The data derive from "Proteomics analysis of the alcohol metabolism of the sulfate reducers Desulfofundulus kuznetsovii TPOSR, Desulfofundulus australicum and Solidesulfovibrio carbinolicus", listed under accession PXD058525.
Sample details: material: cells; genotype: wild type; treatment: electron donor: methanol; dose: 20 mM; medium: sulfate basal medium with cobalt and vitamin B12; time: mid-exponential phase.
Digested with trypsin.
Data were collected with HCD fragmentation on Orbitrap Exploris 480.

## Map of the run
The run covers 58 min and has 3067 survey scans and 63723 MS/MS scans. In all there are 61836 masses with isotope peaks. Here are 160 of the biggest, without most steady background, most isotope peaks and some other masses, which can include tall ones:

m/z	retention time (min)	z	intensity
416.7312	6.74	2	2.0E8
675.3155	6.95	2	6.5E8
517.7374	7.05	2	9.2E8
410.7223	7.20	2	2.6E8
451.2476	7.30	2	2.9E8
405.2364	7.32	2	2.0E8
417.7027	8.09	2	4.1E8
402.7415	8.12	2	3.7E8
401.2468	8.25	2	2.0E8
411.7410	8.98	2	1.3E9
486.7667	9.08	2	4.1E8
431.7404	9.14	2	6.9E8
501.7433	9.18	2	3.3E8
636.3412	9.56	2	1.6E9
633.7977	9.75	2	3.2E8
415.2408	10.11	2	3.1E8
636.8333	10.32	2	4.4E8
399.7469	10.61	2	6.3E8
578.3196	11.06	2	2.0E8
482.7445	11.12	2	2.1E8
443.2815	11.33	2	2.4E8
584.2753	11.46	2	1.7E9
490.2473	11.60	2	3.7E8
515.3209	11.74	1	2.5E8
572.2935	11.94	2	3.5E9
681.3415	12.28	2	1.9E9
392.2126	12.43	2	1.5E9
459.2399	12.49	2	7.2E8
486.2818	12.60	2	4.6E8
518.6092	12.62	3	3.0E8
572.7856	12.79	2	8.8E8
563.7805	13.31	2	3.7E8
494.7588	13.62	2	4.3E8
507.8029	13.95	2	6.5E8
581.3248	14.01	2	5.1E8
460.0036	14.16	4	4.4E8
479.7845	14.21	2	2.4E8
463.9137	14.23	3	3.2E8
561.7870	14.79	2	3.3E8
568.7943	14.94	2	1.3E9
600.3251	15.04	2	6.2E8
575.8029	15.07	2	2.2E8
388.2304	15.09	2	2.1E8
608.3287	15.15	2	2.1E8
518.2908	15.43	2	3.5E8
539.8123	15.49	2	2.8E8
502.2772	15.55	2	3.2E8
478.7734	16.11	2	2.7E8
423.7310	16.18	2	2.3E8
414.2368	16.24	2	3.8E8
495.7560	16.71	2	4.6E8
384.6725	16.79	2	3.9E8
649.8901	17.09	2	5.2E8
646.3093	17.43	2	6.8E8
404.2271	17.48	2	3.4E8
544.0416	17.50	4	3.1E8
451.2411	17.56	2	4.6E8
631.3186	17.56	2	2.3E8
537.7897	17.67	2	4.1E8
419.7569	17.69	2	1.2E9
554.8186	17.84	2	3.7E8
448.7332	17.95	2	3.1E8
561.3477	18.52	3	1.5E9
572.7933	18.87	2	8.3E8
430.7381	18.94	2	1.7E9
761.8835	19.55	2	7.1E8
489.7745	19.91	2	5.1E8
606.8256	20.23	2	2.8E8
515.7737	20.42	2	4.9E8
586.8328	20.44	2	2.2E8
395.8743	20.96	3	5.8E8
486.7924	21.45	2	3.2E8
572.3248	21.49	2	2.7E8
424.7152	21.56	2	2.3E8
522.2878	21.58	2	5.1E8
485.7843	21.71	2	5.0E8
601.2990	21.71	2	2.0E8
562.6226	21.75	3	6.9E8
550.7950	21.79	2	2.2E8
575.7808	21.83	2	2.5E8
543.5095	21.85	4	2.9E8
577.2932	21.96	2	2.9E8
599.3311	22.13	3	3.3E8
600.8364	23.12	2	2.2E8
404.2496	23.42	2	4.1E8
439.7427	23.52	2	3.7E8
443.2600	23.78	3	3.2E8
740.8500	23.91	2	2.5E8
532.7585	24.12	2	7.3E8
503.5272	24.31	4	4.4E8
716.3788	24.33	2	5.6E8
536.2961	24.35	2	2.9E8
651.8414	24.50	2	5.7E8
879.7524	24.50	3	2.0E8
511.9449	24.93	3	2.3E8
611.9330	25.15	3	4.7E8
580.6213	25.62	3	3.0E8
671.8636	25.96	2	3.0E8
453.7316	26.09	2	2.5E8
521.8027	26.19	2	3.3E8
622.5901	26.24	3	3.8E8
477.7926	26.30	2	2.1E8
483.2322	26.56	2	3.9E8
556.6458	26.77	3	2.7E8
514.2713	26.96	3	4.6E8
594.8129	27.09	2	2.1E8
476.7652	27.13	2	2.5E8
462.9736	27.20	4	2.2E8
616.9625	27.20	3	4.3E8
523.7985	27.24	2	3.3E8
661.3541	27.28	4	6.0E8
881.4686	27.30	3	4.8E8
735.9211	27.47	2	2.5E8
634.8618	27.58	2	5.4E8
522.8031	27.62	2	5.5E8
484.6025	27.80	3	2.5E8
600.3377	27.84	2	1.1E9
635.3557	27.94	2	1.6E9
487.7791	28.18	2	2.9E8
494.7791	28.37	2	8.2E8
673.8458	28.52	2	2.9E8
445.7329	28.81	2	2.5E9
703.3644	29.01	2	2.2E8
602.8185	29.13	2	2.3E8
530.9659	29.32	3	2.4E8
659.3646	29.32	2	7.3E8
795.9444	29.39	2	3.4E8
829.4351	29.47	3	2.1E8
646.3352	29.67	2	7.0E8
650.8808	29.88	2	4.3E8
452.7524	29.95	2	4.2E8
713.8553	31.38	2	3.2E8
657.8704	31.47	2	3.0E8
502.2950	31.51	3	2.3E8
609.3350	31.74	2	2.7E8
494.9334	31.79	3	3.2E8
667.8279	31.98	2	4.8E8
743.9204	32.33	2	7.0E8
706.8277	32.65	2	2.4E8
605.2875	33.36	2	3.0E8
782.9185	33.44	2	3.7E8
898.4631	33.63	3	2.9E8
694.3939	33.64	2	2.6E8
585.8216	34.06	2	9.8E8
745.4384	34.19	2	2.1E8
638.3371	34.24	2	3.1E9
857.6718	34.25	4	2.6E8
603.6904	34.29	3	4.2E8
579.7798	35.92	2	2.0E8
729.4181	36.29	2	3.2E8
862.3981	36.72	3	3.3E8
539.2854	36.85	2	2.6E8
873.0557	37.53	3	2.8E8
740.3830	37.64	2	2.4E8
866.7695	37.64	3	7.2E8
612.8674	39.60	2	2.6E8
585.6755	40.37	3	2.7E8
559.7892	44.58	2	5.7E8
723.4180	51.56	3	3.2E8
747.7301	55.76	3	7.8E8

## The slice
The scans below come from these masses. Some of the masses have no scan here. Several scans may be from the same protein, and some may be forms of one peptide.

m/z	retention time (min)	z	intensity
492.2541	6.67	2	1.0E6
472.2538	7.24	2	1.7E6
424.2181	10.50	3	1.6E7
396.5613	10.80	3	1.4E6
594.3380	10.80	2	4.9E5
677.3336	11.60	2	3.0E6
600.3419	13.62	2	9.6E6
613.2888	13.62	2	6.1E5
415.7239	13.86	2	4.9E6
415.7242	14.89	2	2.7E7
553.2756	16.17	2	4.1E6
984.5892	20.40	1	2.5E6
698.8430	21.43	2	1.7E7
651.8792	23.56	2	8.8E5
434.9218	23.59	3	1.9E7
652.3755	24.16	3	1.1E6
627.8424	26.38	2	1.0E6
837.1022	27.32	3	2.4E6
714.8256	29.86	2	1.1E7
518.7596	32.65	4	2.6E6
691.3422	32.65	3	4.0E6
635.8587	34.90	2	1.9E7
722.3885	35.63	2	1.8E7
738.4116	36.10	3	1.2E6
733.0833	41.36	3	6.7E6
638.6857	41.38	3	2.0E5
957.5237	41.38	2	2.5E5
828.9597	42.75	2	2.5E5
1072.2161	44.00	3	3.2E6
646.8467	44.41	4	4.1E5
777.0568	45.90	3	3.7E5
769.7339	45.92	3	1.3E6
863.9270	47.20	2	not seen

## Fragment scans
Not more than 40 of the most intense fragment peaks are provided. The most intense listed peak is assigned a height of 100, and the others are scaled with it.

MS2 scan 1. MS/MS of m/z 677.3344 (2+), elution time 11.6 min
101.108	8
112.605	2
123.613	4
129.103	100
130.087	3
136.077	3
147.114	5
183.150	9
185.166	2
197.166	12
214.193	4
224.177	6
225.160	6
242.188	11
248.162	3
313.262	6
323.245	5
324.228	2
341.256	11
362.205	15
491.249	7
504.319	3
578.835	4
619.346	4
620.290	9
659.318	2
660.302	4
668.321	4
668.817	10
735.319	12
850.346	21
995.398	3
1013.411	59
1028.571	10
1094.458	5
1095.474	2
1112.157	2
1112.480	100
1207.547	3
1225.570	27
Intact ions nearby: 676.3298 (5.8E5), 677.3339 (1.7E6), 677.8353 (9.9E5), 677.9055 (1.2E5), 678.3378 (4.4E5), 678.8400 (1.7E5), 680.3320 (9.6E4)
Sequence: KIVYDDEEGGTK
Match confidence: confident, 99%
Annotation:
- y1-H2O, 129.103
- y10, 1112.480
- y9, 1013.411
- y11, 1225.570
- y8, 850.346
- y4, 362.205
- y7, 735.319
- b2, 242.188
- b3, 341.256
- precursor-NH3++, 668.817
- y6, 620.290
- a1, 101.108
- y5, 491.249
- a3, 313.262
- b2-H2O, 224.177
- b2-NH3, 225.160
- y1, 147.114
- y10-H2O, 1094.458
- b3-H2O, 323.245
- a2, 214.193
- precursor-H2O++, 668.321
- b5, 619.346
- b4, 504.319
- y9-H2O, 995.398
- y1-NH3, 130.087
- b11, 1207.547
- y2, 248.162
- imm(Y), 136.077
- b3-NH3, 324.228

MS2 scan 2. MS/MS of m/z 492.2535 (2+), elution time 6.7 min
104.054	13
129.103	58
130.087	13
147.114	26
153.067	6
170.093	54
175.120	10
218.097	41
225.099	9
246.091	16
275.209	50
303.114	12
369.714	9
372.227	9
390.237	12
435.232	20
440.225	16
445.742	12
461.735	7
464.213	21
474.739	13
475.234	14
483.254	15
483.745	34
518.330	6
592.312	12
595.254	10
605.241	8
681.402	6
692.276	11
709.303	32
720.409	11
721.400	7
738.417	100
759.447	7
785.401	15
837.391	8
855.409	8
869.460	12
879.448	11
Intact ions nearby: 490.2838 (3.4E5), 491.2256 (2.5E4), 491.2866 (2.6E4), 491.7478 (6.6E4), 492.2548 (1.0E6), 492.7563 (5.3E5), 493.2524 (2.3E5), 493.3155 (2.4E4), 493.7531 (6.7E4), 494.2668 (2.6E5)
Sequence: NMGYKDKK
Match confidence: confident, 99%
Annotation:
- y6, 738.417
- y1-H2O, 129.103
- y2, 275.209
- a2, 218.097
- precursor-NH3++, 483.745
- b6, 709.303
- y1, 147.114
- internal GYKD, 464.213
- y7++, 435.232
- b2, 246.091
- precursor-H2O++, 483.254
- y1-NH3, 130.087
- imm(M), 104.054
- y7, 869.460
- y3, 390.237
- b3, 303.114
- b6-NH3, 692.276
- y6-H2O, 720.409
- y3-H2O, 372.227
- y6++, 369.714
- b7, 837.391
- y6-NH3, 721.400
- y5, 681.402
- y4, 518.330

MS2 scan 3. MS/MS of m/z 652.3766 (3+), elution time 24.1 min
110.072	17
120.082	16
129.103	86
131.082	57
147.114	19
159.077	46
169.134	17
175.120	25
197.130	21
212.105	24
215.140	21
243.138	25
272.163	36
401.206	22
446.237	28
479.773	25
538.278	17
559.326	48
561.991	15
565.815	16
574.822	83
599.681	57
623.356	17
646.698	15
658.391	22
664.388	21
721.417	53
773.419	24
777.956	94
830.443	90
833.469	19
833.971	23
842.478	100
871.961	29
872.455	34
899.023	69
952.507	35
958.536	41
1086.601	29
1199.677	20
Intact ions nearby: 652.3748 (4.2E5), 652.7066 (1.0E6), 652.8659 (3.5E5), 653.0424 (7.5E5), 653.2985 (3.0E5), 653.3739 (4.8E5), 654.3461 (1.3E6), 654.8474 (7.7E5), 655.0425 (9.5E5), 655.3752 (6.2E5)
Sequence: SALELNKIQKGDVLAAER
Match confidence: confident, 99%
Annotation:
- y15++, 842.478
- y14++, 777.956
- y8, 830.443
- y16++, 899.023
- a2, 131.082
- y16+++, 599.681
- y13++, 721.417
- y5, 559.326
- b2, 159.077
- y9, 958.536
- b3, 272.163
- y10, 1086.601
- y4, 446.237
- y9++, 479.773
- internal LE, 243.138
- y1, 175.120
- y7, 773.419
- y15-NH3++, 833.971
- b4, 401.206
- y6, 658.391
- y12++, 664.388
- internal LE-CO, 215.140
- y11, 1199.677
- y15-H2O++, 833.469
- y15+++, 561.991
- precursor-NH3+++, 646.698

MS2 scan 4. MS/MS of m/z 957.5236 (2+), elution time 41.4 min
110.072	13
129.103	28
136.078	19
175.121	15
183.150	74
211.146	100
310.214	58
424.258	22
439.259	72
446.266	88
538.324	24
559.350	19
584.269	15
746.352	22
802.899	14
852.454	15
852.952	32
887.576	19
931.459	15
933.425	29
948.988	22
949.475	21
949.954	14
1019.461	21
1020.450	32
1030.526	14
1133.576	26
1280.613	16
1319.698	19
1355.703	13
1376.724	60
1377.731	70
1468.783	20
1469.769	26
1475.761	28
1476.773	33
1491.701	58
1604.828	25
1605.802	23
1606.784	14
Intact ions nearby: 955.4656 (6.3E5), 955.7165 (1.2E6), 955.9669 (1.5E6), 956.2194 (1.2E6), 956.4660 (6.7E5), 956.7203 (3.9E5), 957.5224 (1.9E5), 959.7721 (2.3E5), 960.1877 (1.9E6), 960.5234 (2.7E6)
Sequence: PLVEVGGEMDLSKLPTTK
Match confidence: fairly confident, 90%
Annotation:
- b2, 211.146
- y4, 446.266
- a2, 183.150
- b4, 439.259
- y13 isotope, 1377.731
- y13, 1376.724
- b3, 310.214
- y1-H2O, 129.103
- y15, 1604.828
- b5, 538.324
- b14, 1468.783
- y5, 559.350
- y12, 1319.698
- y8, 887.576
- y16++, 852.454
- b13, 1355.703

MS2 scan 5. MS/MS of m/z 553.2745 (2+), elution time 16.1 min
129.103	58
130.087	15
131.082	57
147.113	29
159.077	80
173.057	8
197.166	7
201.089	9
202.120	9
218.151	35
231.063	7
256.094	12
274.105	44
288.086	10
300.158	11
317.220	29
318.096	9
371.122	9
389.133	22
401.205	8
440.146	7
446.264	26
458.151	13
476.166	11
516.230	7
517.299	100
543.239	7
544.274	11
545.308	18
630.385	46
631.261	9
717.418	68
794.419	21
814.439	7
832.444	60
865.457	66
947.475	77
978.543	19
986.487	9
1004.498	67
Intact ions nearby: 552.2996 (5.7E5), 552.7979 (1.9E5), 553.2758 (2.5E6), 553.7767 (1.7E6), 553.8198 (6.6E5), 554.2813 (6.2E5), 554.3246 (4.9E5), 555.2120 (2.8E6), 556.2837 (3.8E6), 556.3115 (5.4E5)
Sequence: TGDDSIAEVAK
Match confidence: confident, 99%
Annotation:
- y5, 517.299
- b2, 159.077
- y9, 947.475
- y7, 717.418
- y10, 1004.498
- y8, 832.444
- y1-H2O, 129.103
- a2, 131.082
- y6, 630.385
- b3, 274.105
- y2, 218.151
- y3, 317.220
- y1, 147.113
- y4, 446.264
- b4, 389.133
- y1-NH3, 130.087
- b5-H2O, 458.151
- b3-H2O, 256.094
- internal AEV, 300.158
- precursor-H2O++, 544.274
- b5, 476.166
- internal GDD, 288.086
- b4-H2O, 371.122
- y10-H2O, 986.487
- internal DDS, 318.096
- internal AE, 201.089
- internal SIAE, 401.205
- internal GD, 173.057
- internal DD, 231.063
- y8-H2O, 814.439

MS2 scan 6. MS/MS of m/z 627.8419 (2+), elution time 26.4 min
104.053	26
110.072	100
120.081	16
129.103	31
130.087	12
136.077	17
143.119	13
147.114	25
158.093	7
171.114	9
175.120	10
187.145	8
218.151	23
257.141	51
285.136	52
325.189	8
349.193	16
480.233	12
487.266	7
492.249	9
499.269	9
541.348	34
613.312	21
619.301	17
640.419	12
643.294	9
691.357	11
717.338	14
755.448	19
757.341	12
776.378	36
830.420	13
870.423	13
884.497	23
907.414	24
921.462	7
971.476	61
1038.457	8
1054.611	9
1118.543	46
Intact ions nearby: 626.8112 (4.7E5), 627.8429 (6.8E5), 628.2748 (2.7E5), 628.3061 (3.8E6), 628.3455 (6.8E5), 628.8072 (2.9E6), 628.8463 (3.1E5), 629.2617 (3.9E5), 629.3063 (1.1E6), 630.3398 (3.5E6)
Sequence: EAGLEDVPVAVR
Match confidence: fairly confident, 90%
Annotation:
- y5, 541.348
- y8, 884.497
- y7, 755.448
- y6, 640.419
- y1, 175.120
- y1-NH3, 158.093
Likely also present: HFTINYMMAK [z=2] - y1 147.114, y2 218.151, b2 285.136, y3 349.193, y4 480.233, b4 499.269, b5 613.312, y6 757.341, b6 776.378, y7 870.423, b7 907.414, y8 971.476, b8 1038.457, y9 1118.543

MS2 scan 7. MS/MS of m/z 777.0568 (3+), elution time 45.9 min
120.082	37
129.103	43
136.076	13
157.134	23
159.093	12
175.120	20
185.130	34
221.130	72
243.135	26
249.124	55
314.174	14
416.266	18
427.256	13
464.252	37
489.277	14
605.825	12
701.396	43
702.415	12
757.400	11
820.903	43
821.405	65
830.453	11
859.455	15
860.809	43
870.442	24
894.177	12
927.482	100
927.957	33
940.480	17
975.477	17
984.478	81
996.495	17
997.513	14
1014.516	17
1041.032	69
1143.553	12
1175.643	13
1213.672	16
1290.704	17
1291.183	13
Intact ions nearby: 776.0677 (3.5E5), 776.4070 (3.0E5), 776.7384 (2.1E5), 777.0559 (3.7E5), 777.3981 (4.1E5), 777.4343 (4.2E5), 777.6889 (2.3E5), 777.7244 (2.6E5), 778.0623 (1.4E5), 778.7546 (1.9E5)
Sequence: TFINNVVEGFATSPEGIDQLR, carrying a sodium ion in place of a proton (+21.982 Da) at an undetermined site
Match confidence: fairly confident, 90%
Annotation:
- y8, 927.482
- y18++, 984.478
- a2, 221.130
- y19++, 1041.032
- y15++ isotope, 821.405
- b2, 249.124
- y15++, 820.903
- y6, 701.396
- imm(F), 120.082
- y8++, 464.252
- y16++, 870.442
- y1, 175.120
- y3, 416.266
- y9, 1014.516
- y18-H2O++, 975.477
- b9, 996.495
- y9-NH3, 997.513
- y5-NH3++, 314.174
- b10, 1143.553
- y7, 830.453

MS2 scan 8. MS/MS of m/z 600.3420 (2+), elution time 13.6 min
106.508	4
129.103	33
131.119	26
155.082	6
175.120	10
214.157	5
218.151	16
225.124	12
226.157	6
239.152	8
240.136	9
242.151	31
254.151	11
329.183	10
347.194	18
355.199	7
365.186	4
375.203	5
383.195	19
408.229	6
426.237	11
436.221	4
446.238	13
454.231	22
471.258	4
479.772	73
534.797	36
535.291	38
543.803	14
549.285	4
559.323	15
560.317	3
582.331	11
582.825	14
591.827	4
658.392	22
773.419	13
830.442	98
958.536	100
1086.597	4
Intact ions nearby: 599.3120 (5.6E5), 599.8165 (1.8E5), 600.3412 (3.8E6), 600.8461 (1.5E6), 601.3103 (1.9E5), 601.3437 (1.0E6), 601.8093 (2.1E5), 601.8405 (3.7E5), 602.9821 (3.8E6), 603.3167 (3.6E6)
Relative to scan 3, this peptide measures about 755.44 Da lighter. Recurring here: that scan's y4, y5, y6, y7, y8, y9, y9++ and y10.
Sequence: IQKGDVLAAER
Match confidence: confident, 99%
Annotation:
- y9, 958.536
- y8, 830.442
- y9++, 479.772
- y10-NH3++, 535.291
- y10-H2O++, 534.797
- b2, 242.151
- y6, 658.392
- y5, 559.323
- y10++, 543.803
- y7, 773.419
- y4, 446.238
- b2-NH3, 225.124
- y1, 175.120
- y3, 375.203
- a2, 214.157
- y9-NH3++, 471.258
- y10, 1086.597
- precursor-NH3++, 591.827

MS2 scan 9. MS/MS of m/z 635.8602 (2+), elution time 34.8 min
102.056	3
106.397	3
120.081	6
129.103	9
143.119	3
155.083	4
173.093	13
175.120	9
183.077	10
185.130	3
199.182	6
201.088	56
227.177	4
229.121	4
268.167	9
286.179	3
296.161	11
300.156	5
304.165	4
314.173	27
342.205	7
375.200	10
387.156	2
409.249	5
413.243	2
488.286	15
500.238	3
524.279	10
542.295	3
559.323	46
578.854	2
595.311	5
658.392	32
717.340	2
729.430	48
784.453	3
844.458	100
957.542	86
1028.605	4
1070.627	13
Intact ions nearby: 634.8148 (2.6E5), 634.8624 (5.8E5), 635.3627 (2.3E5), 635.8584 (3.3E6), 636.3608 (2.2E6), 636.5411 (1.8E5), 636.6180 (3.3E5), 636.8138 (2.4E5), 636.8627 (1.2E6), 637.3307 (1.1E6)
Sequence: EAILDAVALAER
Match confidence: confident, 99%
Annotation:
- y8, 844.458
- y9, 957.542
- b2, 201.088
- y7, 729.430
- y5, 559.323
- y6, 658.392
- b3, 314.173
- y4, 488.286
- a2, 173.093
- y10, 1070.627
- b3-H2O, 296.161
- y3, 375.200
- b2-H2O, 183.077
- b5-H2O, 524.279
- y1, 175.120
- internal ILD, 342.205
- internal IL-CO, 199.182
- b6-H2O, 595.311
- internal LDA, 300.156
- b4-H2O, 409.249
- internal LD, 229.121
- y2, 304.165
- internal IL, 227.177
- a3, 286.179
- internal AI, 185.130
- a1, 102.056
- y5-NH3, 542.295
- internal AILD, 413.243

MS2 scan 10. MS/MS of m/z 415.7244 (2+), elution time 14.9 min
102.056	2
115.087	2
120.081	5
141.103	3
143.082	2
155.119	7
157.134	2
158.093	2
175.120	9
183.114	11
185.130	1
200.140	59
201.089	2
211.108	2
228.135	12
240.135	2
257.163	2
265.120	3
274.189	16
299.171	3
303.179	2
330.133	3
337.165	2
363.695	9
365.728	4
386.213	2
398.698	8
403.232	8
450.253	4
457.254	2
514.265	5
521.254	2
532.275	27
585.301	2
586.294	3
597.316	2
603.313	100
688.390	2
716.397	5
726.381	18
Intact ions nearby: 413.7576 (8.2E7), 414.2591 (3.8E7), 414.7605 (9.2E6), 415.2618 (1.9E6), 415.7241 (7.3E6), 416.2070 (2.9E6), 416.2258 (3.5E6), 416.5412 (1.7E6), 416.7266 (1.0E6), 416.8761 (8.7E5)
Sequence: NLAEEVR
Match confidence: confident, 99%
Annotation:
- y5, 603.313
- a2, 200.140
- y4, 532.275
- y2, 274.189
- b2, 228.135
- y1, 175.120
- y3, 403.232
- y4-H2O, 514.265
- y6, 716.397
- b3, 299.171
- internal AEE, 330.133
- y5-H2O, 585.301
- imm(E), 102.056
- internal LA-CO, 157.134
- internal AE, 201.089
- y2-NH3, 257.163
- b2-NH3, 211.108
- y1-NH3, 158.093
- internal LA, 185.130
Likely also present: HQAIFEAM[Oxidation]AGR [z=3] - y3 303.179, b3 337.165, y5 521.254, b5 597.316

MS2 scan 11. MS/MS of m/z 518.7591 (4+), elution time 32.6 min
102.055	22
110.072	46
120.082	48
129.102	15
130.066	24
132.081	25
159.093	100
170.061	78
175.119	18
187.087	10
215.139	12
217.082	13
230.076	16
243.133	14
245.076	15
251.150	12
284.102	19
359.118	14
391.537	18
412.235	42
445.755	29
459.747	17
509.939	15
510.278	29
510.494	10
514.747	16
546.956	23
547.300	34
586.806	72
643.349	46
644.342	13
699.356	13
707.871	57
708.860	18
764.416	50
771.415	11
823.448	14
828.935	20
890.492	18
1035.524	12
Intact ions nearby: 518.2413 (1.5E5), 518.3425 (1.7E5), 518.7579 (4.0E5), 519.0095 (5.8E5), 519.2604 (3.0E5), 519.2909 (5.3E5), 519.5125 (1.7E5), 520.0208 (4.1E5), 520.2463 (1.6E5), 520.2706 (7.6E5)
Sequence: WNDELELHPDTIFMRR
Match confidence: confident, 99%
Annotation:
- imm(W), 159.093
- y9++, 586.806
- y11++, 707.871
- y12++, 764.416
- imm(F), 120.082
- y10++, 643.349
- imm(H), 110.072
- y6++, 412.235
- imm(E), 102.055
- y13++, 828.935
- b2-NH3, 284.102
- y1, 175.119
- y9+++, 391.537
- internal ND, 230.076
- internal DE, 245.076
- y12+++, 509.939
- internal NDE, 359.118
- y6, 823.448
- internal EL, 243.133
- y11-NH3++, 699.356
- internal DT, 217.082
- y8, 1035.524
- internal LH, 251.150
- internal TI, 215.139

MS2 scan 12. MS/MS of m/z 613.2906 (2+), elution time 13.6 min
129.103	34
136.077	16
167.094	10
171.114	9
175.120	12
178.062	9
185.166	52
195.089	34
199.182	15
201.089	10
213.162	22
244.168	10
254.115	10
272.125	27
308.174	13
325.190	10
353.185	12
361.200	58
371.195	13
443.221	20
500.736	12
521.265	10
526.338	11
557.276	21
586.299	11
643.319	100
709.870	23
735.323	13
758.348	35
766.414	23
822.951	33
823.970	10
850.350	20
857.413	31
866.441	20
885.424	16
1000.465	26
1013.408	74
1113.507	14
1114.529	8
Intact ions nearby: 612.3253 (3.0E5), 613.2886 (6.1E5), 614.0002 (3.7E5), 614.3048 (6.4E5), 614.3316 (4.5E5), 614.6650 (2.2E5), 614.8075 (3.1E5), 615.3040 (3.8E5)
Against scan 1, this peptide measures about 128.09 Da lighter. Recurring here: scan 1's y8 and y9. Moved by the same mass: scan 1's b3 to 213.162 (b2 here).
Sequence: IVYDDEEGGTK
Match confidence: fairly confident, 90%
Annotation:
- y9, 1013.408
- a2, 185.166
- y1-H2O, 129.103
- b2, 213.162
- y8, 850.350
- imm(Y), 136.077
- b6, 735.323

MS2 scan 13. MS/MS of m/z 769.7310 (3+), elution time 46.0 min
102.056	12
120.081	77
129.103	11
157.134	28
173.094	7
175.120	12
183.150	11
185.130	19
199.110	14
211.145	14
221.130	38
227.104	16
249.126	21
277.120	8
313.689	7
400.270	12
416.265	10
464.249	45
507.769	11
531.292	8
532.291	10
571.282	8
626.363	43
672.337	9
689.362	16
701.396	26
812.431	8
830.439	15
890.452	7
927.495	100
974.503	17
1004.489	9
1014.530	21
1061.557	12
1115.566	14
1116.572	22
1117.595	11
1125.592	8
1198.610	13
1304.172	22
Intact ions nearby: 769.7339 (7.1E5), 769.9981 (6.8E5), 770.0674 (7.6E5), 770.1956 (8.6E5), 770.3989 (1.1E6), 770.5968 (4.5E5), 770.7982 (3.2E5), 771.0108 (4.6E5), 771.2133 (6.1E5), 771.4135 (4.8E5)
Against scan 7, this peptide measures about 21.98 Da lighter. Recurring here: scan 7's b2, y1, y3, y6, y7, y8, y8++ and y9. Moved by the same mass: scan 7's b9 to 974.503.
Sequence: TFINNVVEGFATSPEGIDQLR
Match confidence: confident, 99%
Annotation:
- y8, 927.495
- imm(F), 120.081
- y8++, 464.249
- y5-H2O, 626.363
- a2, 221.130
- y6, 701.396
- b2, 249.126
- y9, 1014.530
- b9, 974.503
- internal PE, 227.104
- b6, 689.362
- y7, 830.439
- y10, 1115.566
- internal PE-CO, 199.110
- imm(E), 102.056
- y1, 175.120
- y9++, 507.769
- y3, 416.265
- b6-NH3, 672.337
- y4, 531.292
- y7-H2O, 812.431
- y5-H2O++, 313.689
- internal AT, 173.094

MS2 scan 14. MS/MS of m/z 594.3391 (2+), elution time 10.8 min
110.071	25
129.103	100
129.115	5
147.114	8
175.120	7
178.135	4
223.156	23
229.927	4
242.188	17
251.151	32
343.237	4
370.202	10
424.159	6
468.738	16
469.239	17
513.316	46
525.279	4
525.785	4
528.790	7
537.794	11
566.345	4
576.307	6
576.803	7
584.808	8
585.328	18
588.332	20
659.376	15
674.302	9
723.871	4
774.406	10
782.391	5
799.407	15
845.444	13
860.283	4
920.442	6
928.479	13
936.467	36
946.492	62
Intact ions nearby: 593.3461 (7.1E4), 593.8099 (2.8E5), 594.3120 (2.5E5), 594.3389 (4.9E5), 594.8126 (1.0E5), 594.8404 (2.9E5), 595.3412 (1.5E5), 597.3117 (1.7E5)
Sequence: LKTADAPGSSIK
Match confidence: confident, 99%
Annotation:
- y1-H2O, 129.103
- y10, 946.492
- y6, 588.332
- precursor-H2O++, 585.328
- b2, 242.188
- y7, 659.376
- b10, 928.479
- y9, 845.444
- y11++, 537.794
- y8, 774.406
- y1, 147.114
- y11-H2O++, 528.790
- b3, 343.237
Likely also present: HLHNGDPLAGR [z=2] - y1 175.120, b2 251.151, y5 513.316, b6 674.302, y8 799.407, y9 936.467

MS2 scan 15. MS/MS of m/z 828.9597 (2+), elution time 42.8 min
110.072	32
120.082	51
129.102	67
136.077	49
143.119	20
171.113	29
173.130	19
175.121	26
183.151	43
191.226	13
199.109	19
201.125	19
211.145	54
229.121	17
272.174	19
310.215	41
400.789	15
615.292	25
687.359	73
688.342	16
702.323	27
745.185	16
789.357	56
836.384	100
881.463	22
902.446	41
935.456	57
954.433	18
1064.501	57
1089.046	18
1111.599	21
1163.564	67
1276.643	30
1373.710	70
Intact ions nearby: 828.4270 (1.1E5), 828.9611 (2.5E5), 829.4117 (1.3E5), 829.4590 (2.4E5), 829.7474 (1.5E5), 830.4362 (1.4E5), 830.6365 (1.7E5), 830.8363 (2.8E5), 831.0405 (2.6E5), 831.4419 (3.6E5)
Sequence: GLLPLVEVGGEMDLSK
Match confidence: fairly confident, 90%
Annotation:
- y8, 836.384
- y13++, 687.359
- y13, 1373.710
- y11, 1163.564
- y1-H2O, 129.102
- y9, 935.456
- y10, 1064.501
- internal LP, 211.145
- internal LP-CO, 183.151
- internal PLV, 310.215
- y12, 1276.643
- b2, 171.113
- a2, 143.119
- internal LS, 201.125
- internal LS-CO, 173.130
- internal VE, 229.121

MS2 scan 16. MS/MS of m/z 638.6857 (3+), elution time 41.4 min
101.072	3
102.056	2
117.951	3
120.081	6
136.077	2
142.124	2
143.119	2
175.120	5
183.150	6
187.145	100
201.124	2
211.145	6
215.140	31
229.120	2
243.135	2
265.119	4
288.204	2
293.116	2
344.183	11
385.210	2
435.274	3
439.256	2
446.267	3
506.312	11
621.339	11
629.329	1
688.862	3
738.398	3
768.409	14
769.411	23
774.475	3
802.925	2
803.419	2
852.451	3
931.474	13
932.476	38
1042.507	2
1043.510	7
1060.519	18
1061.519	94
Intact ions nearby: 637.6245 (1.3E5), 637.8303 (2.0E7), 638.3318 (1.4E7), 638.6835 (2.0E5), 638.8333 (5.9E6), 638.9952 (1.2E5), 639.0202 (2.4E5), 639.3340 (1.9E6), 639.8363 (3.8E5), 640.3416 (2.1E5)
Same neutral mass as scan 4, in a different charge state and at about the same time. The peaks in common include scan 4's b2, b4, y4 and y16++.
Sequence: PLVEVGGEMDLSKLPTTK
Match confidence: fairly confident, 90%
Annotation:
- a2, 183.150
- b2, 211.145
- y13++, 688.862
- y16++, 852.451
- y4, 446.267
- y8-H2O++, 435.274
- y7, 774.475
- y14++, 738.398
- y15++, 802.925
- imm(E), 102.056
- b4, 439.256

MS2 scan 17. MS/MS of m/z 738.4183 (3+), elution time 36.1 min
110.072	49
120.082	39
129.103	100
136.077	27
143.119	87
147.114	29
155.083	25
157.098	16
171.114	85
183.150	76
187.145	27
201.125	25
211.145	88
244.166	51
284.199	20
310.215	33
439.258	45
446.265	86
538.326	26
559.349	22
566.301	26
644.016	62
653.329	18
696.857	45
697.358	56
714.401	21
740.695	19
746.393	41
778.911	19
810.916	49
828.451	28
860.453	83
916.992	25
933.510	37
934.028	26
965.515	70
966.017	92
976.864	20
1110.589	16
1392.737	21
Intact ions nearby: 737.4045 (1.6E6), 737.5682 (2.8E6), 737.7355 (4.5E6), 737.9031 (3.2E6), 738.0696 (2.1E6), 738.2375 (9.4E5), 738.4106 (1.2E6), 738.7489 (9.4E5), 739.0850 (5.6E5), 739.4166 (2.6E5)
Sequence: GLLPLVEVGGEM[Oxidation]DLSKLPTTK
Match confidence: fairly confident, 90%
Annotation:
- y1-H2O, 129.103
- y18++ isotope, 966.017
- a2, 143.119
- y4, 446.265
- b2, 171.114
- y16++, 860.453
- y18++, 965.515
- y18+++, 644.016
- y13++ isotope, 697.358
- y15++, 810.916
- y13++, 696.857
- internal PLVE, 439.258
- y14++, 746.393
- internal PLV, 310.215
- y1, 147.114
- y16-CH4SO++, 828.451
- internal PLVEV, 538.326
- y17++, 916.992
- y5, 559.349
- b3, 284.199
- y15-CH4SO++, 778.911

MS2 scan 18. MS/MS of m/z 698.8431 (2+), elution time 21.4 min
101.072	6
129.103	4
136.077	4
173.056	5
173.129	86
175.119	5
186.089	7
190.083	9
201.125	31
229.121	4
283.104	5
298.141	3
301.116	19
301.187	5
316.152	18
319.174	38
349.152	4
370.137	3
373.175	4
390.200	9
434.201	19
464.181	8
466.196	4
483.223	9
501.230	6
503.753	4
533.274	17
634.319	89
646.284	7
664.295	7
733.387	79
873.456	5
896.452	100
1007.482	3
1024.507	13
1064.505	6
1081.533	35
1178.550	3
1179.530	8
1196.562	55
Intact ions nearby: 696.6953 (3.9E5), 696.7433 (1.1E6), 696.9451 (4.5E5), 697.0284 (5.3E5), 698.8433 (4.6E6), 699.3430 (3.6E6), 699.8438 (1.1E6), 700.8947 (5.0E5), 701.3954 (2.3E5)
Sequence: SLDGQYVTVDGSR
Match confidence: confident, 99%
Annotation:
- y8, 896.452
- y6, 634.319
- a2, 173.129
- y7, 733.387
- y11, 1196.562
- y3, 319.174
- y10, 1081.533
- b2, 201.125
- y4, 434.201
- internal DGQ, 301.116
- b3, 316.152
- y5, 533.274
- y9, 1024.507
- b5-H2O, 483.223
- internal DGQY, 464.181
- y11-NH3, 1179.530
- b6-H2O, 646.284
- b6, 664.295
- internal GQ, 186.089
- b5, 501.230
- y10-NH3, 1064.505
- imm(Q), 101.072
- internal DG, 173.056
- y1, 175.119
- imm(Y), 136.077
- b4, 373.175
- y9-H2O++, 503.753
- internal LD, 229.121
- internal GQY, 349.152
- y9-NH3, 1007.482
- y11-H2O, 1178.550
- b3-H2O, 298.141

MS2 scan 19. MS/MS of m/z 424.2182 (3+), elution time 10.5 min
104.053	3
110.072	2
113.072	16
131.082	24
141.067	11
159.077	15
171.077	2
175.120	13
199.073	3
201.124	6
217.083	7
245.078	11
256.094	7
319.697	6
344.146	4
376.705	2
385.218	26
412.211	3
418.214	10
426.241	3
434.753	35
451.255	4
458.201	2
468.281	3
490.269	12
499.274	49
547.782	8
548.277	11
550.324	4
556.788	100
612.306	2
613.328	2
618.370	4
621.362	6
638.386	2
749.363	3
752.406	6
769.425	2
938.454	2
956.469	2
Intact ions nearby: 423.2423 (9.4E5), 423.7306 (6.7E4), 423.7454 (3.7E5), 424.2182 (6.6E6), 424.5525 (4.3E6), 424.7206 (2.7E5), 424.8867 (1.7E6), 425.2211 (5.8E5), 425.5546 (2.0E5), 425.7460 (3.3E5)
Sequence: GTDEVMAVHRR
Match confidence: confident, 99%
Annotation:
- y9++, 556.788
- y8++, 499.274
- y7++, 434.753
- y6++, 385.218
- a2, 131.082
- b2, 159.077
- y1, 175.120
- y8-H2O++, 490.269
- y9-NH3++, 548.277
- internal DE, 245.078
- b2-H2O, 141.067
- precursor-H2O+++, 418.214
- y9-H2O++, 547.782
- internal TD, 217.083
- b3-H2O, 256.094
- y5-NH3, 621.362
- y5++, 319.697
- y6-NH3, 752.406
- y3-NH3, 451.255
- internal DEV, 344.146
- y4-NH3, 550.324
- y7-NH3++, 426.241
- y3, 468.281
- imm(M), 104.053
- internal TD-H2O, 199.073
- y6-NH3++, 376.705
- y5, 638.386
- y6, 769.425
- imm(H), 110.072

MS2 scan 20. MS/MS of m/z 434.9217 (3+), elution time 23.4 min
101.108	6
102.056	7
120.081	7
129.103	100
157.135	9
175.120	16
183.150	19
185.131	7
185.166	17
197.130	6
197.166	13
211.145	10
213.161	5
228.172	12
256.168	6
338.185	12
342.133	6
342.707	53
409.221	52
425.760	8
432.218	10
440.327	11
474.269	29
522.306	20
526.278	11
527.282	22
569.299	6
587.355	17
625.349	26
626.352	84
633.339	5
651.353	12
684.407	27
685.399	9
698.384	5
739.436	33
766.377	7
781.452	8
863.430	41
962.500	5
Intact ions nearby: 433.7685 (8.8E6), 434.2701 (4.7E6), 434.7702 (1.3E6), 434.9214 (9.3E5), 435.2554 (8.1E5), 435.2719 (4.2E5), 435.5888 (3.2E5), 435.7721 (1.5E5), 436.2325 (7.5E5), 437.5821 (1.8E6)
Sequence: LVKVPDEIAYR
Match confidence: confident, 99%
Annotation:
- y3, 409.221
- y7, 863.430
- y4, 522.306
- a2, 185.166
- y1, 175.120
- y5, 651.353
- y2, 338.185
- b4, 440.327
- y7++, 432.218
- b7, 781.452
- imm(E), 102.056
- y6, 766.377
- internal PDE, 342.133
- imm(K), 101.108
- y5-H2O, 633.339
- b2, 213.161
- y8, 962.500

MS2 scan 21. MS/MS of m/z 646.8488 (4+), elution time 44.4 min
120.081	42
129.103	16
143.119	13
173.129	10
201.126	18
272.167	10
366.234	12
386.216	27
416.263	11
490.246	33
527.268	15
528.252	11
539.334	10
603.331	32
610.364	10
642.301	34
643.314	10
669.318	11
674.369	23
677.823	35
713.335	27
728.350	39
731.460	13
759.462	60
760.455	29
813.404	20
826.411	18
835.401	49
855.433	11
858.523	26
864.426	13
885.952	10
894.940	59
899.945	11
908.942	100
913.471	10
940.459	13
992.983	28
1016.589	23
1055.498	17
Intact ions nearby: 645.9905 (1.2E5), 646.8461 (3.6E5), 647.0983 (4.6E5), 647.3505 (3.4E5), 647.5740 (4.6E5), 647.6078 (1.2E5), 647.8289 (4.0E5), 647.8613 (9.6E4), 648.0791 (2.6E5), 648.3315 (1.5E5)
Sequence: LRGYVGLVTGLTADLDNLADHSGAR
Match confidence: confident, 99%
Annotation:
- b7, 759.462
- y14++, 728.350
- y13++, 677.823
- y6, 642.301
- y7, 713.335
- b8, 858.523
- b10, 1016.589
- y16++, 813.404
- y8, 826.411
- y10, 1055.498
- y5, 527.268
- y9, 940.459
- a7, 731.460
- y10++, 528.252
- y13-NH3++, 669.318
- y18++, 913.471

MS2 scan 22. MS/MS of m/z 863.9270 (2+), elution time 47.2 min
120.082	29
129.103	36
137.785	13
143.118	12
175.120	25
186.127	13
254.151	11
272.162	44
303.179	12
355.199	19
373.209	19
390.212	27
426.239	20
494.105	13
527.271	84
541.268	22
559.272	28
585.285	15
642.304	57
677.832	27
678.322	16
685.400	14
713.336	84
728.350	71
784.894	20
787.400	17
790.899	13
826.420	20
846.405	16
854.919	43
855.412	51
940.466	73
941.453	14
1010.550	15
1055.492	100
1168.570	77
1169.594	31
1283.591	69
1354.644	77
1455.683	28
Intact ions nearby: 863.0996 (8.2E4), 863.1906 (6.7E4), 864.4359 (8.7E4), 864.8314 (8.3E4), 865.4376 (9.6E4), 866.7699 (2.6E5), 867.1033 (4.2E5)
Against scan 21, the neutral mass is about 857.53 Da lighter. Shared peaks include that scan's y5, y6, y7, y8, y9, y10, y13++ and y14++.
Sequence: TGLTADLDNLADHSGAR
Match confidence: confident, 99%
Annotation:
- y10, 1055.492
- y5, 527.271
- y7, 713.336
- y11, 1168.570
- y13, 1354.644
- y9, 940.466
- y14++, 728.350
- y6, 642.304
- precursor-NH3++, 855.412
- b3, 272.162
- precursor-H2O++, 854.919
- b6, 559.272
- y14, 1455.683
- y4, 390.212
- y13++, 677.832
- y1, 175.120
- b6-H2O, 541.268
- y15++, 784.894
- b5-H2O, 426.239
- y8, 826.420
- b4-H2O, 355.199
- b4, 373.209
- y3, 303.179
- b3-H2O, 254.151

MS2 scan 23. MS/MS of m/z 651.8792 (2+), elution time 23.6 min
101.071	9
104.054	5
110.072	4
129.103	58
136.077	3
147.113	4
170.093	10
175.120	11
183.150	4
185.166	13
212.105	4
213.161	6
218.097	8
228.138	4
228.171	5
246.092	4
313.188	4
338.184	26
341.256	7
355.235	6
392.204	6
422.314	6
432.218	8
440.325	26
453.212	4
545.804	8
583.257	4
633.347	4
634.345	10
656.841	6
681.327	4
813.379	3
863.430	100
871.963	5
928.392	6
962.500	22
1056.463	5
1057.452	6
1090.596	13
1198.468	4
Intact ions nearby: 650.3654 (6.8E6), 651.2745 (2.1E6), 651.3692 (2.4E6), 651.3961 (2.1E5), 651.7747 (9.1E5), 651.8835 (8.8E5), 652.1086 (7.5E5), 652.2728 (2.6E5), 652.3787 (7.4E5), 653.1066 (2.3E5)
Same neutral mass as scan 20, at another charge and at about the same time. The peaks in common include that scan's b2, b4, y1, y2, y7, y7++ and y8.
Sequence: LVKVPDEIAYR
Match confidence: confident, 99%
Annotation:
- y7, 863.430
- y2, 338.184
- b4, 440.325
- y8, 962.500
- a2, 185.166
- y9, 1090.596
- y1, 175.120
- y9++, 545.804
- y7++, 432.218
- b3, 341.256
- b4-H2O, 422.314
- b2, 213.161
- internal VK, 228.171
- imm(Y), 136.077

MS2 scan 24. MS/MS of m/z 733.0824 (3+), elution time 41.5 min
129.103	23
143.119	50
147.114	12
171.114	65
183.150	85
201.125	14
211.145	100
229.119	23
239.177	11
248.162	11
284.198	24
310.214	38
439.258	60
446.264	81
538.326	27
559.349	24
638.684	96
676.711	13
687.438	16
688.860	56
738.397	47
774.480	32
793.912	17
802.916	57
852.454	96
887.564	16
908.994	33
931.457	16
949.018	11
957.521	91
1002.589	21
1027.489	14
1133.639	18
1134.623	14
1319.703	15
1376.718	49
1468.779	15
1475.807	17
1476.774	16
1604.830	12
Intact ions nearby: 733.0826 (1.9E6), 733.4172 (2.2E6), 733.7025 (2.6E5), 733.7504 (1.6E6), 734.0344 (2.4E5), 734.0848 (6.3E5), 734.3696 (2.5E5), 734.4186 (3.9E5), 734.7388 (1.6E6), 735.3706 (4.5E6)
Relative to scan 17, the neutral mass is about 16.01 Da lighter. Recurring here: scan 17's b2, b3, y1, y4 and y5. Shifted by that mass, divided by the ion's charge: scan 17's y13++ to 688.860, y14++ to 738.397, y15++ to 802.916, y16++ to 852.454, y17++ to 908.994.
Sequence: GLLPLVEVGGEMDLSKLPTTK
Match confidence: confident, 99%
Annotation:
- internal LP, 211.145
- y18+++, 638.684
- y16++, 852.454
- y18++, 957.521
- internal LP-CO, 183.150
- y4, 446.264
- b2, 171.114
- internal PLVE, 439.258
- y15++, 802.916
- y13++, 688.860
- a2, 143.119
- y13, 1376.718
- y14++, 738.397
- internal PLV, 310.214
- y17++, 908.994
- y7, 774.480
- internal PLVEV, 538.326
- b3, 284.198
- y5, 559.349
- y1-H2O, 129.103
- internal VE, 229.119
- y9, 1002.589
- y10, 1133.639
- y15-H2O++, 793.912
- y8, 887.564
- y6, 687.438
- y12, 1319.703
- internal LS, 201.125
- y1, 147.114
- y15, 1604.830
- y2, 248.162
- y18-NH3++, 949.018

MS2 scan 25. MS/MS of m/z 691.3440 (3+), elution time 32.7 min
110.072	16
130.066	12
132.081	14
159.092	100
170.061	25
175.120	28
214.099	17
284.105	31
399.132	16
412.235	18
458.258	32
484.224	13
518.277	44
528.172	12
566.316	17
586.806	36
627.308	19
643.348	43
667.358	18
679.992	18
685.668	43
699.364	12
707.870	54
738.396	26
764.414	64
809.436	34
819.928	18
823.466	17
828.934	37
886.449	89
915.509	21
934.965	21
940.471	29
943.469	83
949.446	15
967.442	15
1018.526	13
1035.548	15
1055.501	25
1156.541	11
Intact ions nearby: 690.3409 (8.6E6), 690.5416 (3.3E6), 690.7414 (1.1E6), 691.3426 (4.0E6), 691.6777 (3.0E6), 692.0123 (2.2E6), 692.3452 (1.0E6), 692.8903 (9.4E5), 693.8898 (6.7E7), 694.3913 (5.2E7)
The same neutral mass as scan 11, at another charge and at about the same time. The peaks in common include that scan's y1, y6, y6++, y9++, y10++, y11++, y12++ and y13++.
Sequence: WNDELELHPDTIFMRR
Match confidence: confident, 99%
Annotation:
- imm(W), 159.092
- y14++, 886.449
- y15++, 943.469
- y12++, 764.414
- y11++, 707.870
- y8++, 518.277
- precursor-NH3+++, 685.668
- y10++, 643.348
- y13++, 828.934
- y9++, 586.806
- b2-NH3, 284.105
- y1, 175.120
- y15-NH3++, 934.965
- y13-H2O++, 819.928
- y6++, 412.235
- y6, 823.466
- imm(H), 110.072
- b3-NH3, 399.132
- b15++, 949.446
- y8, 1035.548
- y8-NH3, 1018.526
- y11-NH3++, 699.364
- b4-NH3, 528.172

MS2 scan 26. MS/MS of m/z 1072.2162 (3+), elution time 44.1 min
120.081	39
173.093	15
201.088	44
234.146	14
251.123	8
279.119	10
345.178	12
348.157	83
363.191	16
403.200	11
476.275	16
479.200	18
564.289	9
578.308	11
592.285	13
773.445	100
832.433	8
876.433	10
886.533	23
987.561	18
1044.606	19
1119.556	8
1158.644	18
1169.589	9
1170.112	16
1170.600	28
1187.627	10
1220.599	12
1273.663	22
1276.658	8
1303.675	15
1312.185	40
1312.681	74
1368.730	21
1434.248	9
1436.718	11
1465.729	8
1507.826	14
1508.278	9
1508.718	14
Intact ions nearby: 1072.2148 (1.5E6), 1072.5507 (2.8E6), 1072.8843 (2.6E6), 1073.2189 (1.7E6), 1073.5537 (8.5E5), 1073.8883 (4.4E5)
Sequence: AEFMLGNIGVHPQALEAYDNGTLPSLIESK
Match confidence: confident, 99%
Annotation:
- y7, 773.445
- b3, 348.157
- y25++ isotope, 1312.681
- b2, 201.088
- y25++, 1312.185
- imm(F), 120.081
- y8, 886.533
- y12, 1273.663
- y26++, 1368.730
- y10, 1044.606
- b4, 479.200
- y11, 1158.644
- y4, 476.275
- y3, 363.191
- y22++, 1170.112
- a2, 173.093
- y25-NH3++, 1303.675
- y2, 234.146
- b5, 592.285
- y3-H2O, 345.178
- y13, 1436.718
- internal FM, 279.119
- b8, 876.433
- a5, 564.289
- b11, 1169.589
- y27++, 1434.248
- b14, 1465.729
- internal FM-CO, 251.123

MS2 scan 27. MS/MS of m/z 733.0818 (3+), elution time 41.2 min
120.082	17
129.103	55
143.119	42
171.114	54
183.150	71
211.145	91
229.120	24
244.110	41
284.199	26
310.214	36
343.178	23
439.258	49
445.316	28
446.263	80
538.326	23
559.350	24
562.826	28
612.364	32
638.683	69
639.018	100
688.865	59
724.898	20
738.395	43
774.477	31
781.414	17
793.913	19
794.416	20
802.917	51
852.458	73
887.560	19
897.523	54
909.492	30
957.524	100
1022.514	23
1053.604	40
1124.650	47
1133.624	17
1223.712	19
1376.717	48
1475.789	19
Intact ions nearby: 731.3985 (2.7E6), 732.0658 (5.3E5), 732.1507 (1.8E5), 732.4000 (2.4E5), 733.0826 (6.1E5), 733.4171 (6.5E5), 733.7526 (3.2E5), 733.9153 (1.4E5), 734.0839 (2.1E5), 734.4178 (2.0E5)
The same precursor as scan 24 and at about the same time. Recurring here: that scan's y10, y13, y13++, y14++, y15++, y16++, y18++ and y18+++.
Sequence: GLLPLVEVGGEMDLSKLPTTK
Match confidence: confident, 99%
Annotation:
- y18++, 957.524
- y18+++ isotope, 639.018
- internal LP, 211.145
- y4, 446.263
- y16++, 852.458
- internal LP-CO, 183.150
- y18+++, 638.683
- y13++, 688.865
- y1-H2O, 129.103
- b2, 171.114
- y15++, 802.917
- internal PLVE, 439.258
- y13, 1376.717
- y14++, 738.395
- a2, 143.119
- internal PLV, 310.214
- y7, 774.477
- b3, 284.199
- y5, 559.350
- internal VE, 229.120
- internal PLVEV, 538.326
- y15-H2O++ isotope, 794.416
- y14, 1475.789
- y15-H2O++, 793.913
- y8, 887.560
- y10, 1133.624

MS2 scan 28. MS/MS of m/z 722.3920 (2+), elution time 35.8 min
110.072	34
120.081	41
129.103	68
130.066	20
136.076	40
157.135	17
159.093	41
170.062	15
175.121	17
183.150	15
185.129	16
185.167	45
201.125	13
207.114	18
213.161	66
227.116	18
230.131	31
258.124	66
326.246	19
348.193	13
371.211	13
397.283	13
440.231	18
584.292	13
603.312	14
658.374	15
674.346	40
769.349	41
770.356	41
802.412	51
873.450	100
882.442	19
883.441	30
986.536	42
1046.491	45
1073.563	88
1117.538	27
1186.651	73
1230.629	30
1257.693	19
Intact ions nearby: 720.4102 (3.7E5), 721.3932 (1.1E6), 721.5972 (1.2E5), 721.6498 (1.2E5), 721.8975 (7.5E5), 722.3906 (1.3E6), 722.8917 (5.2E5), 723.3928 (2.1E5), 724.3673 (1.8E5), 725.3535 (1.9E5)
Sequence: WALSLAQAEEVAR
Match confidence: confident, 99%
Annotation:
- y8, 873.450
- y10, 1073.563
- y11, 1186.651
- b2, 258.124
- y7, 802.412
- y9, 986.536
- imm(W), 159.093
- y6, 674.346
- a2, 230.131
- y12, 1257.693
- b4-H2O, 440.231
- internal AL-CO, 157.135
- y1, 175.121
- internal AL, 185.129
- y5, 603.312
- internal LS, 201.125
- b3, 371.211
Likely also present: VILAYLGEEGGLHA [z=2] - b2 213.161, y2 227.116, b3 326.246, b4 397.283, y8 769.349, y9 882.442

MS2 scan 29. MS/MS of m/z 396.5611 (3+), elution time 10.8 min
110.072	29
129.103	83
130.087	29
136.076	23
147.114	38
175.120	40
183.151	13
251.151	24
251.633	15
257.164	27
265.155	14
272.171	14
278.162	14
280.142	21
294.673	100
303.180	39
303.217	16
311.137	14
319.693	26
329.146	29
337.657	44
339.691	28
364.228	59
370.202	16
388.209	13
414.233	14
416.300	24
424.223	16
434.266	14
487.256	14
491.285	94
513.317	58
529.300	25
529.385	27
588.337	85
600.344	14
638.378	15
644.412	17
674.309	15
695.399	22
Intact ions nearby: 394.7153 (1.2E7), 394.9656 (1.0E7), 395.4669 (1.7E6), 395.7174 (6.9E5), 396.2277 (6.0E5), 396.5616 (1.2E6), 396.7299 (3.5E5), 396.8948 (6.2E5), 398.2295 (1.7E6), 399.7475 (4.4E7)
Sequence: LKTADAPGSSIK
Match confidence: fairly confident, 90%
Annotation:
- y6++, 294.673
- y5, 491.285
- y6, 588.337
- y1-H2O, 129.103
- y1, 147.114
- y1-NH3, 130.087
- internal PGSS, 329.146
- b5, 529.300
- b6, 600.344
- y4, 434.266
- b5++, 265.155

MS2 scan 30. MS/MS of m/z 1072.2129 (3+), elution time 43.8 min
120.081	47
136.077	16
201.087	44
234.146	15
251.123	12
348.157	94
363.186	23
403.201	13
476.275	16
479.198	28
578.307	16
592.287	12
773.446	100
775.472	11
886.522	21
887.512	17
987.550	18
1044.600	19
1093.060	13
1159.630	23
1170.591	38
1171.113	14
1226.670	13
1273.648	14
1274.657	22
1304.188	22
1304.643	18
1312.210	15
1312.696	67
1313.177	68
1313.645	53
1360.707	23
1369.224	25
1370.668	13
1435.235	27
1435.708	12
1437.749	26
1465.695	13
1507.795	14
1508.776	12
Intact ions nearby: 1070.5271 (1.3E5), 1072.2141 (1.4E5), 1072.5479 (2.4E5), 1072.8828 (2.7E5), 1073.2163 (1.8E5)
Same precursor as scan 26 and at about the same time. The peaks in common include that scan's b4, b5, y2, y3, y4, y7, y8 and y10.
Sequence: AEFMLGNIGVHPQALEAYDNGTLPSLIESK
Match confidence: fairly confident, 90%
Annotation:
- y7, 773.446
- b3, 348.157
- b25++, 1313.645
- imm(F), 120.081
- b2, 201.087
- b4, 479.198
- y3, 363.186
- y24-H2O++, 1274.657
- y8, 886.522
- y10, 1044.600
- b25-H2O++, 1304.643
- imm(Y), 136.077
- y4, 476.275
- y2, 234.146
- y28++, 1507.795
- b5, 592.287

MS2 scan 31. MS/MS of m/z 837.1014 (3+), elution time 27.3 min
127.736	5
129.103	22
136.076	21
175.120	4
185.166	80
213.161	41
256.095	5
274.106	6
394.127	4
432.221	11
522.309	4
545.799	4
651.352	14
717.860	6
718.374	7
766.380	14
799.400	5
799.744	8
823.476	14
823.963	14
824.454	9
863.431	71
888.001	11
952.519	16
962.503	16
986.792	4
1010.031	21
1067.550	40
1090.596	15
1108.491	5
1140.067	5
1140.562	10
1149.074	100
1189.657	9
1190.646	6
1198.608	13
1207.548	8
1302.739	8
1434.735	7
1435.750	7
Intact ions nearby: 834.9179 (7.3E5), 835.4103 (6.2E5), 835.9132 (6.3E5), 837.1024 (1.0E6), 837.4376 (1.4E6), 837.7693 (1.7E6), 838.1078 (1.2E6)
Relative to scan 23, the neutral mass is about 1206.54 Da heavier. Recurring here: that scan's b2, y1, y7, y7++, y8, y9 and y9++.
Sequence: IVYDDEEGGTKLVKVPDEIAYR
Match confidence: confident, 99%
Annotation:
- y20++, 1149.074
- a2, 185.166
- y7, 863.431
- b2, 213.161
- y19++, 1067.550
- imm(Y), 136.076
- y18++, 1010.031
- y8, 962.503
- y17++, 952.519
- y9, 1090.596
- y15++, 823.476
- y5, 651.352
- y6, 766.380
- y21++, 1198.608
- y16++, 888.001
- y7++, 432.221
- y20-NH3++, 1140.562
- y10, 1189.657
- y11, 1302.739
- b11, 1207.548
- y20-H2O++, 1140.067
- y4, 522.309
- y1, 175.120
- internal YDD, 394.127
- y9++, 545.799

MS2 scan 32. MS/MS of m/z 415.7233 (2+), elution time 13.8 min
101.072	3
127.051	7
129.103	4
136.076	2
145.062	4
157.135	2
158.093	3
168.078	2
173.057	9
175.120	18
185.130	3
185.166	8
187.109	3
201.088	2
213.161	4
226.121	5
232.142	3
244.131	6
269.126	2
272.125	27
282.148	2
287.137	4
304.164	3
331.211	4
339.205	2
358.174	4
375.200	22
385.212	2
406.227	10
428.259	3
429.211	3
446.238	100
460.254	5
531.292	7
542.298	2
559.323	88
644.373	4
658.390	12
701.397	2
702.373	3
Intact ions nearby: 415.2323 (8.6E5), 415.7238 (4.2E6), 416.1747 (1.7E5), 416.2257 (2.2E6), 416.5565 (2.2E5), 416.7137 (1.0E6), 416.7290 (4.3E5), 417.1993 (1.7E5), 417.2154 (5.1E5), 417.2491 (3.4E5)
Against scan 8, the neutral mass is about 369.24 Da lighter. Shared peaks include that scan's y1, y3, y4, y5 and y6.
Sequence: GDVLAAER
Match confidence: fairly confident, 95%
Annotation:
- y4, 446.238
- y5, 559.323
- b3, 272.125
- y3, 375.200
- y1, 175.120
- y6, 658.390
- b2, 173.057
- internal VL-CO, 185.166
- a3, 244.131
- internal VL, 213.161
- a2, 145.062
- y2-NH3, 287.137
- y3-NH3, 358.174
- internal LA, 185.130
- y2, 304.164
- y4-NH3, 429.211
- y1-NH3, 158.093
- internal LA-CO, 157.135
- b4, 385.212
- internal AE, 201.088
- y5-NH3, 542.298

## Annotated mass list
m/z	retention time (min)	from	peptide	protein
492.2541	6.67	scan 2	NMGYKDKK	Phosphoenolpyruvate synthase (A0A4P6HLI7)
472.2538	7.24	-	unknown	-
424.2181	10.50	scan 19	GTDEVMAVHRR	Phosphoenolpyruvate synthase (A0A4P6HLI7)
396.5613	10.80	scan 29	LKTADAPGSSIK	Phosphoenolpyruvate synthase (A0A4P6HLI7)
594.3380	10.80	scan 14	LKTADAPGSSIK	Phosphoenolpyruvate synthase (A0A4P6HLI7)
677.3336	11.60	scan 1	KIVYDDEEGGTK	Phosphoenolpyruvate synthase (A0A4P6HLI7)
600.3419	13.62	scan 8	IQKGDVLAAER	Phosphoenolpyruvate synthase (A0A4P6HLI7)
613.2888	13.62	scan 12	IVYDDEEGGTK	Phosphoenolpyruvate synthase (A0A4P6HLI7)
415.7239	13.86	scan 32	GDVLAAER	Phosphoenolpyruvate synthase (A0A4P6HLI7)
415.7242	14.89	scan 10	NLAEEVR	Phosphoenolpyruvate synthase (A0A4P6HLI7)
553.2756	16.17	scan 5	TGDDSIAEVAK	Phosphoenolpyruvate synthase (A0A4P6HLI7)
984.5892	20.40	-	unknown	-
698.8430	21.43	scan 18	SLDGQYVTVDGSR	Phosphoenolpyruvate synthase (A0A4P6HLI7)
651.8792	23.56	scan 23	LVKVPDEIAYR	Phosphoenolpyruvate synthase (A0A4P6HLI7)
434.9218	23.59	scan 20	LVKVPDEIAYR	Phosphoenolpyruvate synthase (A0A4P6HLI7)
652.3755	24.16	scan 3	SALELNKIQKGDVLAAER	Phosphoenolpyruvate synthase (A0A4P6HLI7)
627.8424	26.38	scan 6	EAGLEDVPVAVR	Phosphoenolpyruvate synthase (A0A4P6HLI7)
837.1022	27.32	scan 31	IVYDDEEGGTKLVKVPDEIAYR	Phosphoenolpyruvate synthase (A0A4P6HLI7)
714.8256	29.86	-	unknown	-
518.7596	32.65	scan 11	WNDELELHPDTIFMRR	Phosphoenolpyruvate synthase (A0A4P6HLI7)
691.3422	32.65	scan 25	WNDELELHPDTIFMRR	Phosphoenolpyruvate synthase (A0A4P6HLI7)
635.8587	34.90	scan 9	EAILDAVALAER	Phosphoenolpyruvate synthase (A0A4P6HLI7)
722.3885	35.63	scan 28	WALSLAQAEEVAR	Phosphoenolpyruvate synthase (A0A4P6HLI7)
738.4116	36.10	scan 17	GLLPLVEVGGEM[Oxidation]DLSKLPTTK	Phosphoenolpyruvate synthase (A0A4P6HLI7)
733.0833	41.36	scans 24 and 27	GLLPLVEVGGEMDLSKLPTTK	Phosphoenolpyruvate synthase (A0A4P6HLI7)
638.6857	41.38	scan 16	PLVEVGGEMDLSKLPTTK	Phosphoenolpyruvate synthase (A0A4P6HLI7)
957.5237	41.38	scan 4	PLVEVGGEMDLSKLPTTK	Phosphoenolpyruvate synthase (A0A4P6HLI7)
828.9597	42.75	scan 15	GLLPLVEVGGEMDLSK	Phosphoenolpyruvate synthase (A0A4P6HLI7)
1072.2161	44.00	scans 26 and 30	AEFMLGNIGVHPQALEAYDNGTLPSLIESK	Phosphoenolpyruvate synthase (A0A4P6HLI7)
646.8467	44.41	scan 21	LRGYVGLVTGLTADLDNLADHSGAR	Phosphoenolpyruvate synthase (A0A4P6HLI7)
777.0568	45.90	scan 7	TFINNVVEGFATSPEGIDQLR with a sodium ion in place of a proton (+21.982 Da) (unlocalised)	Phosphoenolpyruvate synthase (A0A4P6HLI7)
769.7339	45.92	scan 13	TFINNVVEGFATSPEGIDQLR	Phosphoenolpyruvate synthase (A0A4P6HLI7)
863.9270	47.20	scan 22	TGLTADLDNLADHSGAR	Phosphoenolpyruvate synthase (A0A4P6HLI7)

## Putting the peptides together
- Scans 1, 2, 3, 4, 5, 6, 7, 8, 9, 10, 11, 12, 13, 14, 15, 16, 17, 18, 19, 20, 21, 22, 23, 24, 25, 26, 27, 28, 29, 30, 31 and 32: 24 peptides of Phosphoenolpyruvate synthase (C3Y92_12885, A0A4P6HLI7, Solidesulfovibrio carbinolicus). These scans cover residues 123-141, 144-164, 197-208, 259-281, 362-404, 441-456, 490-507, 556-568, 574-594, 626-655 and 682-717 of its 1195 residues.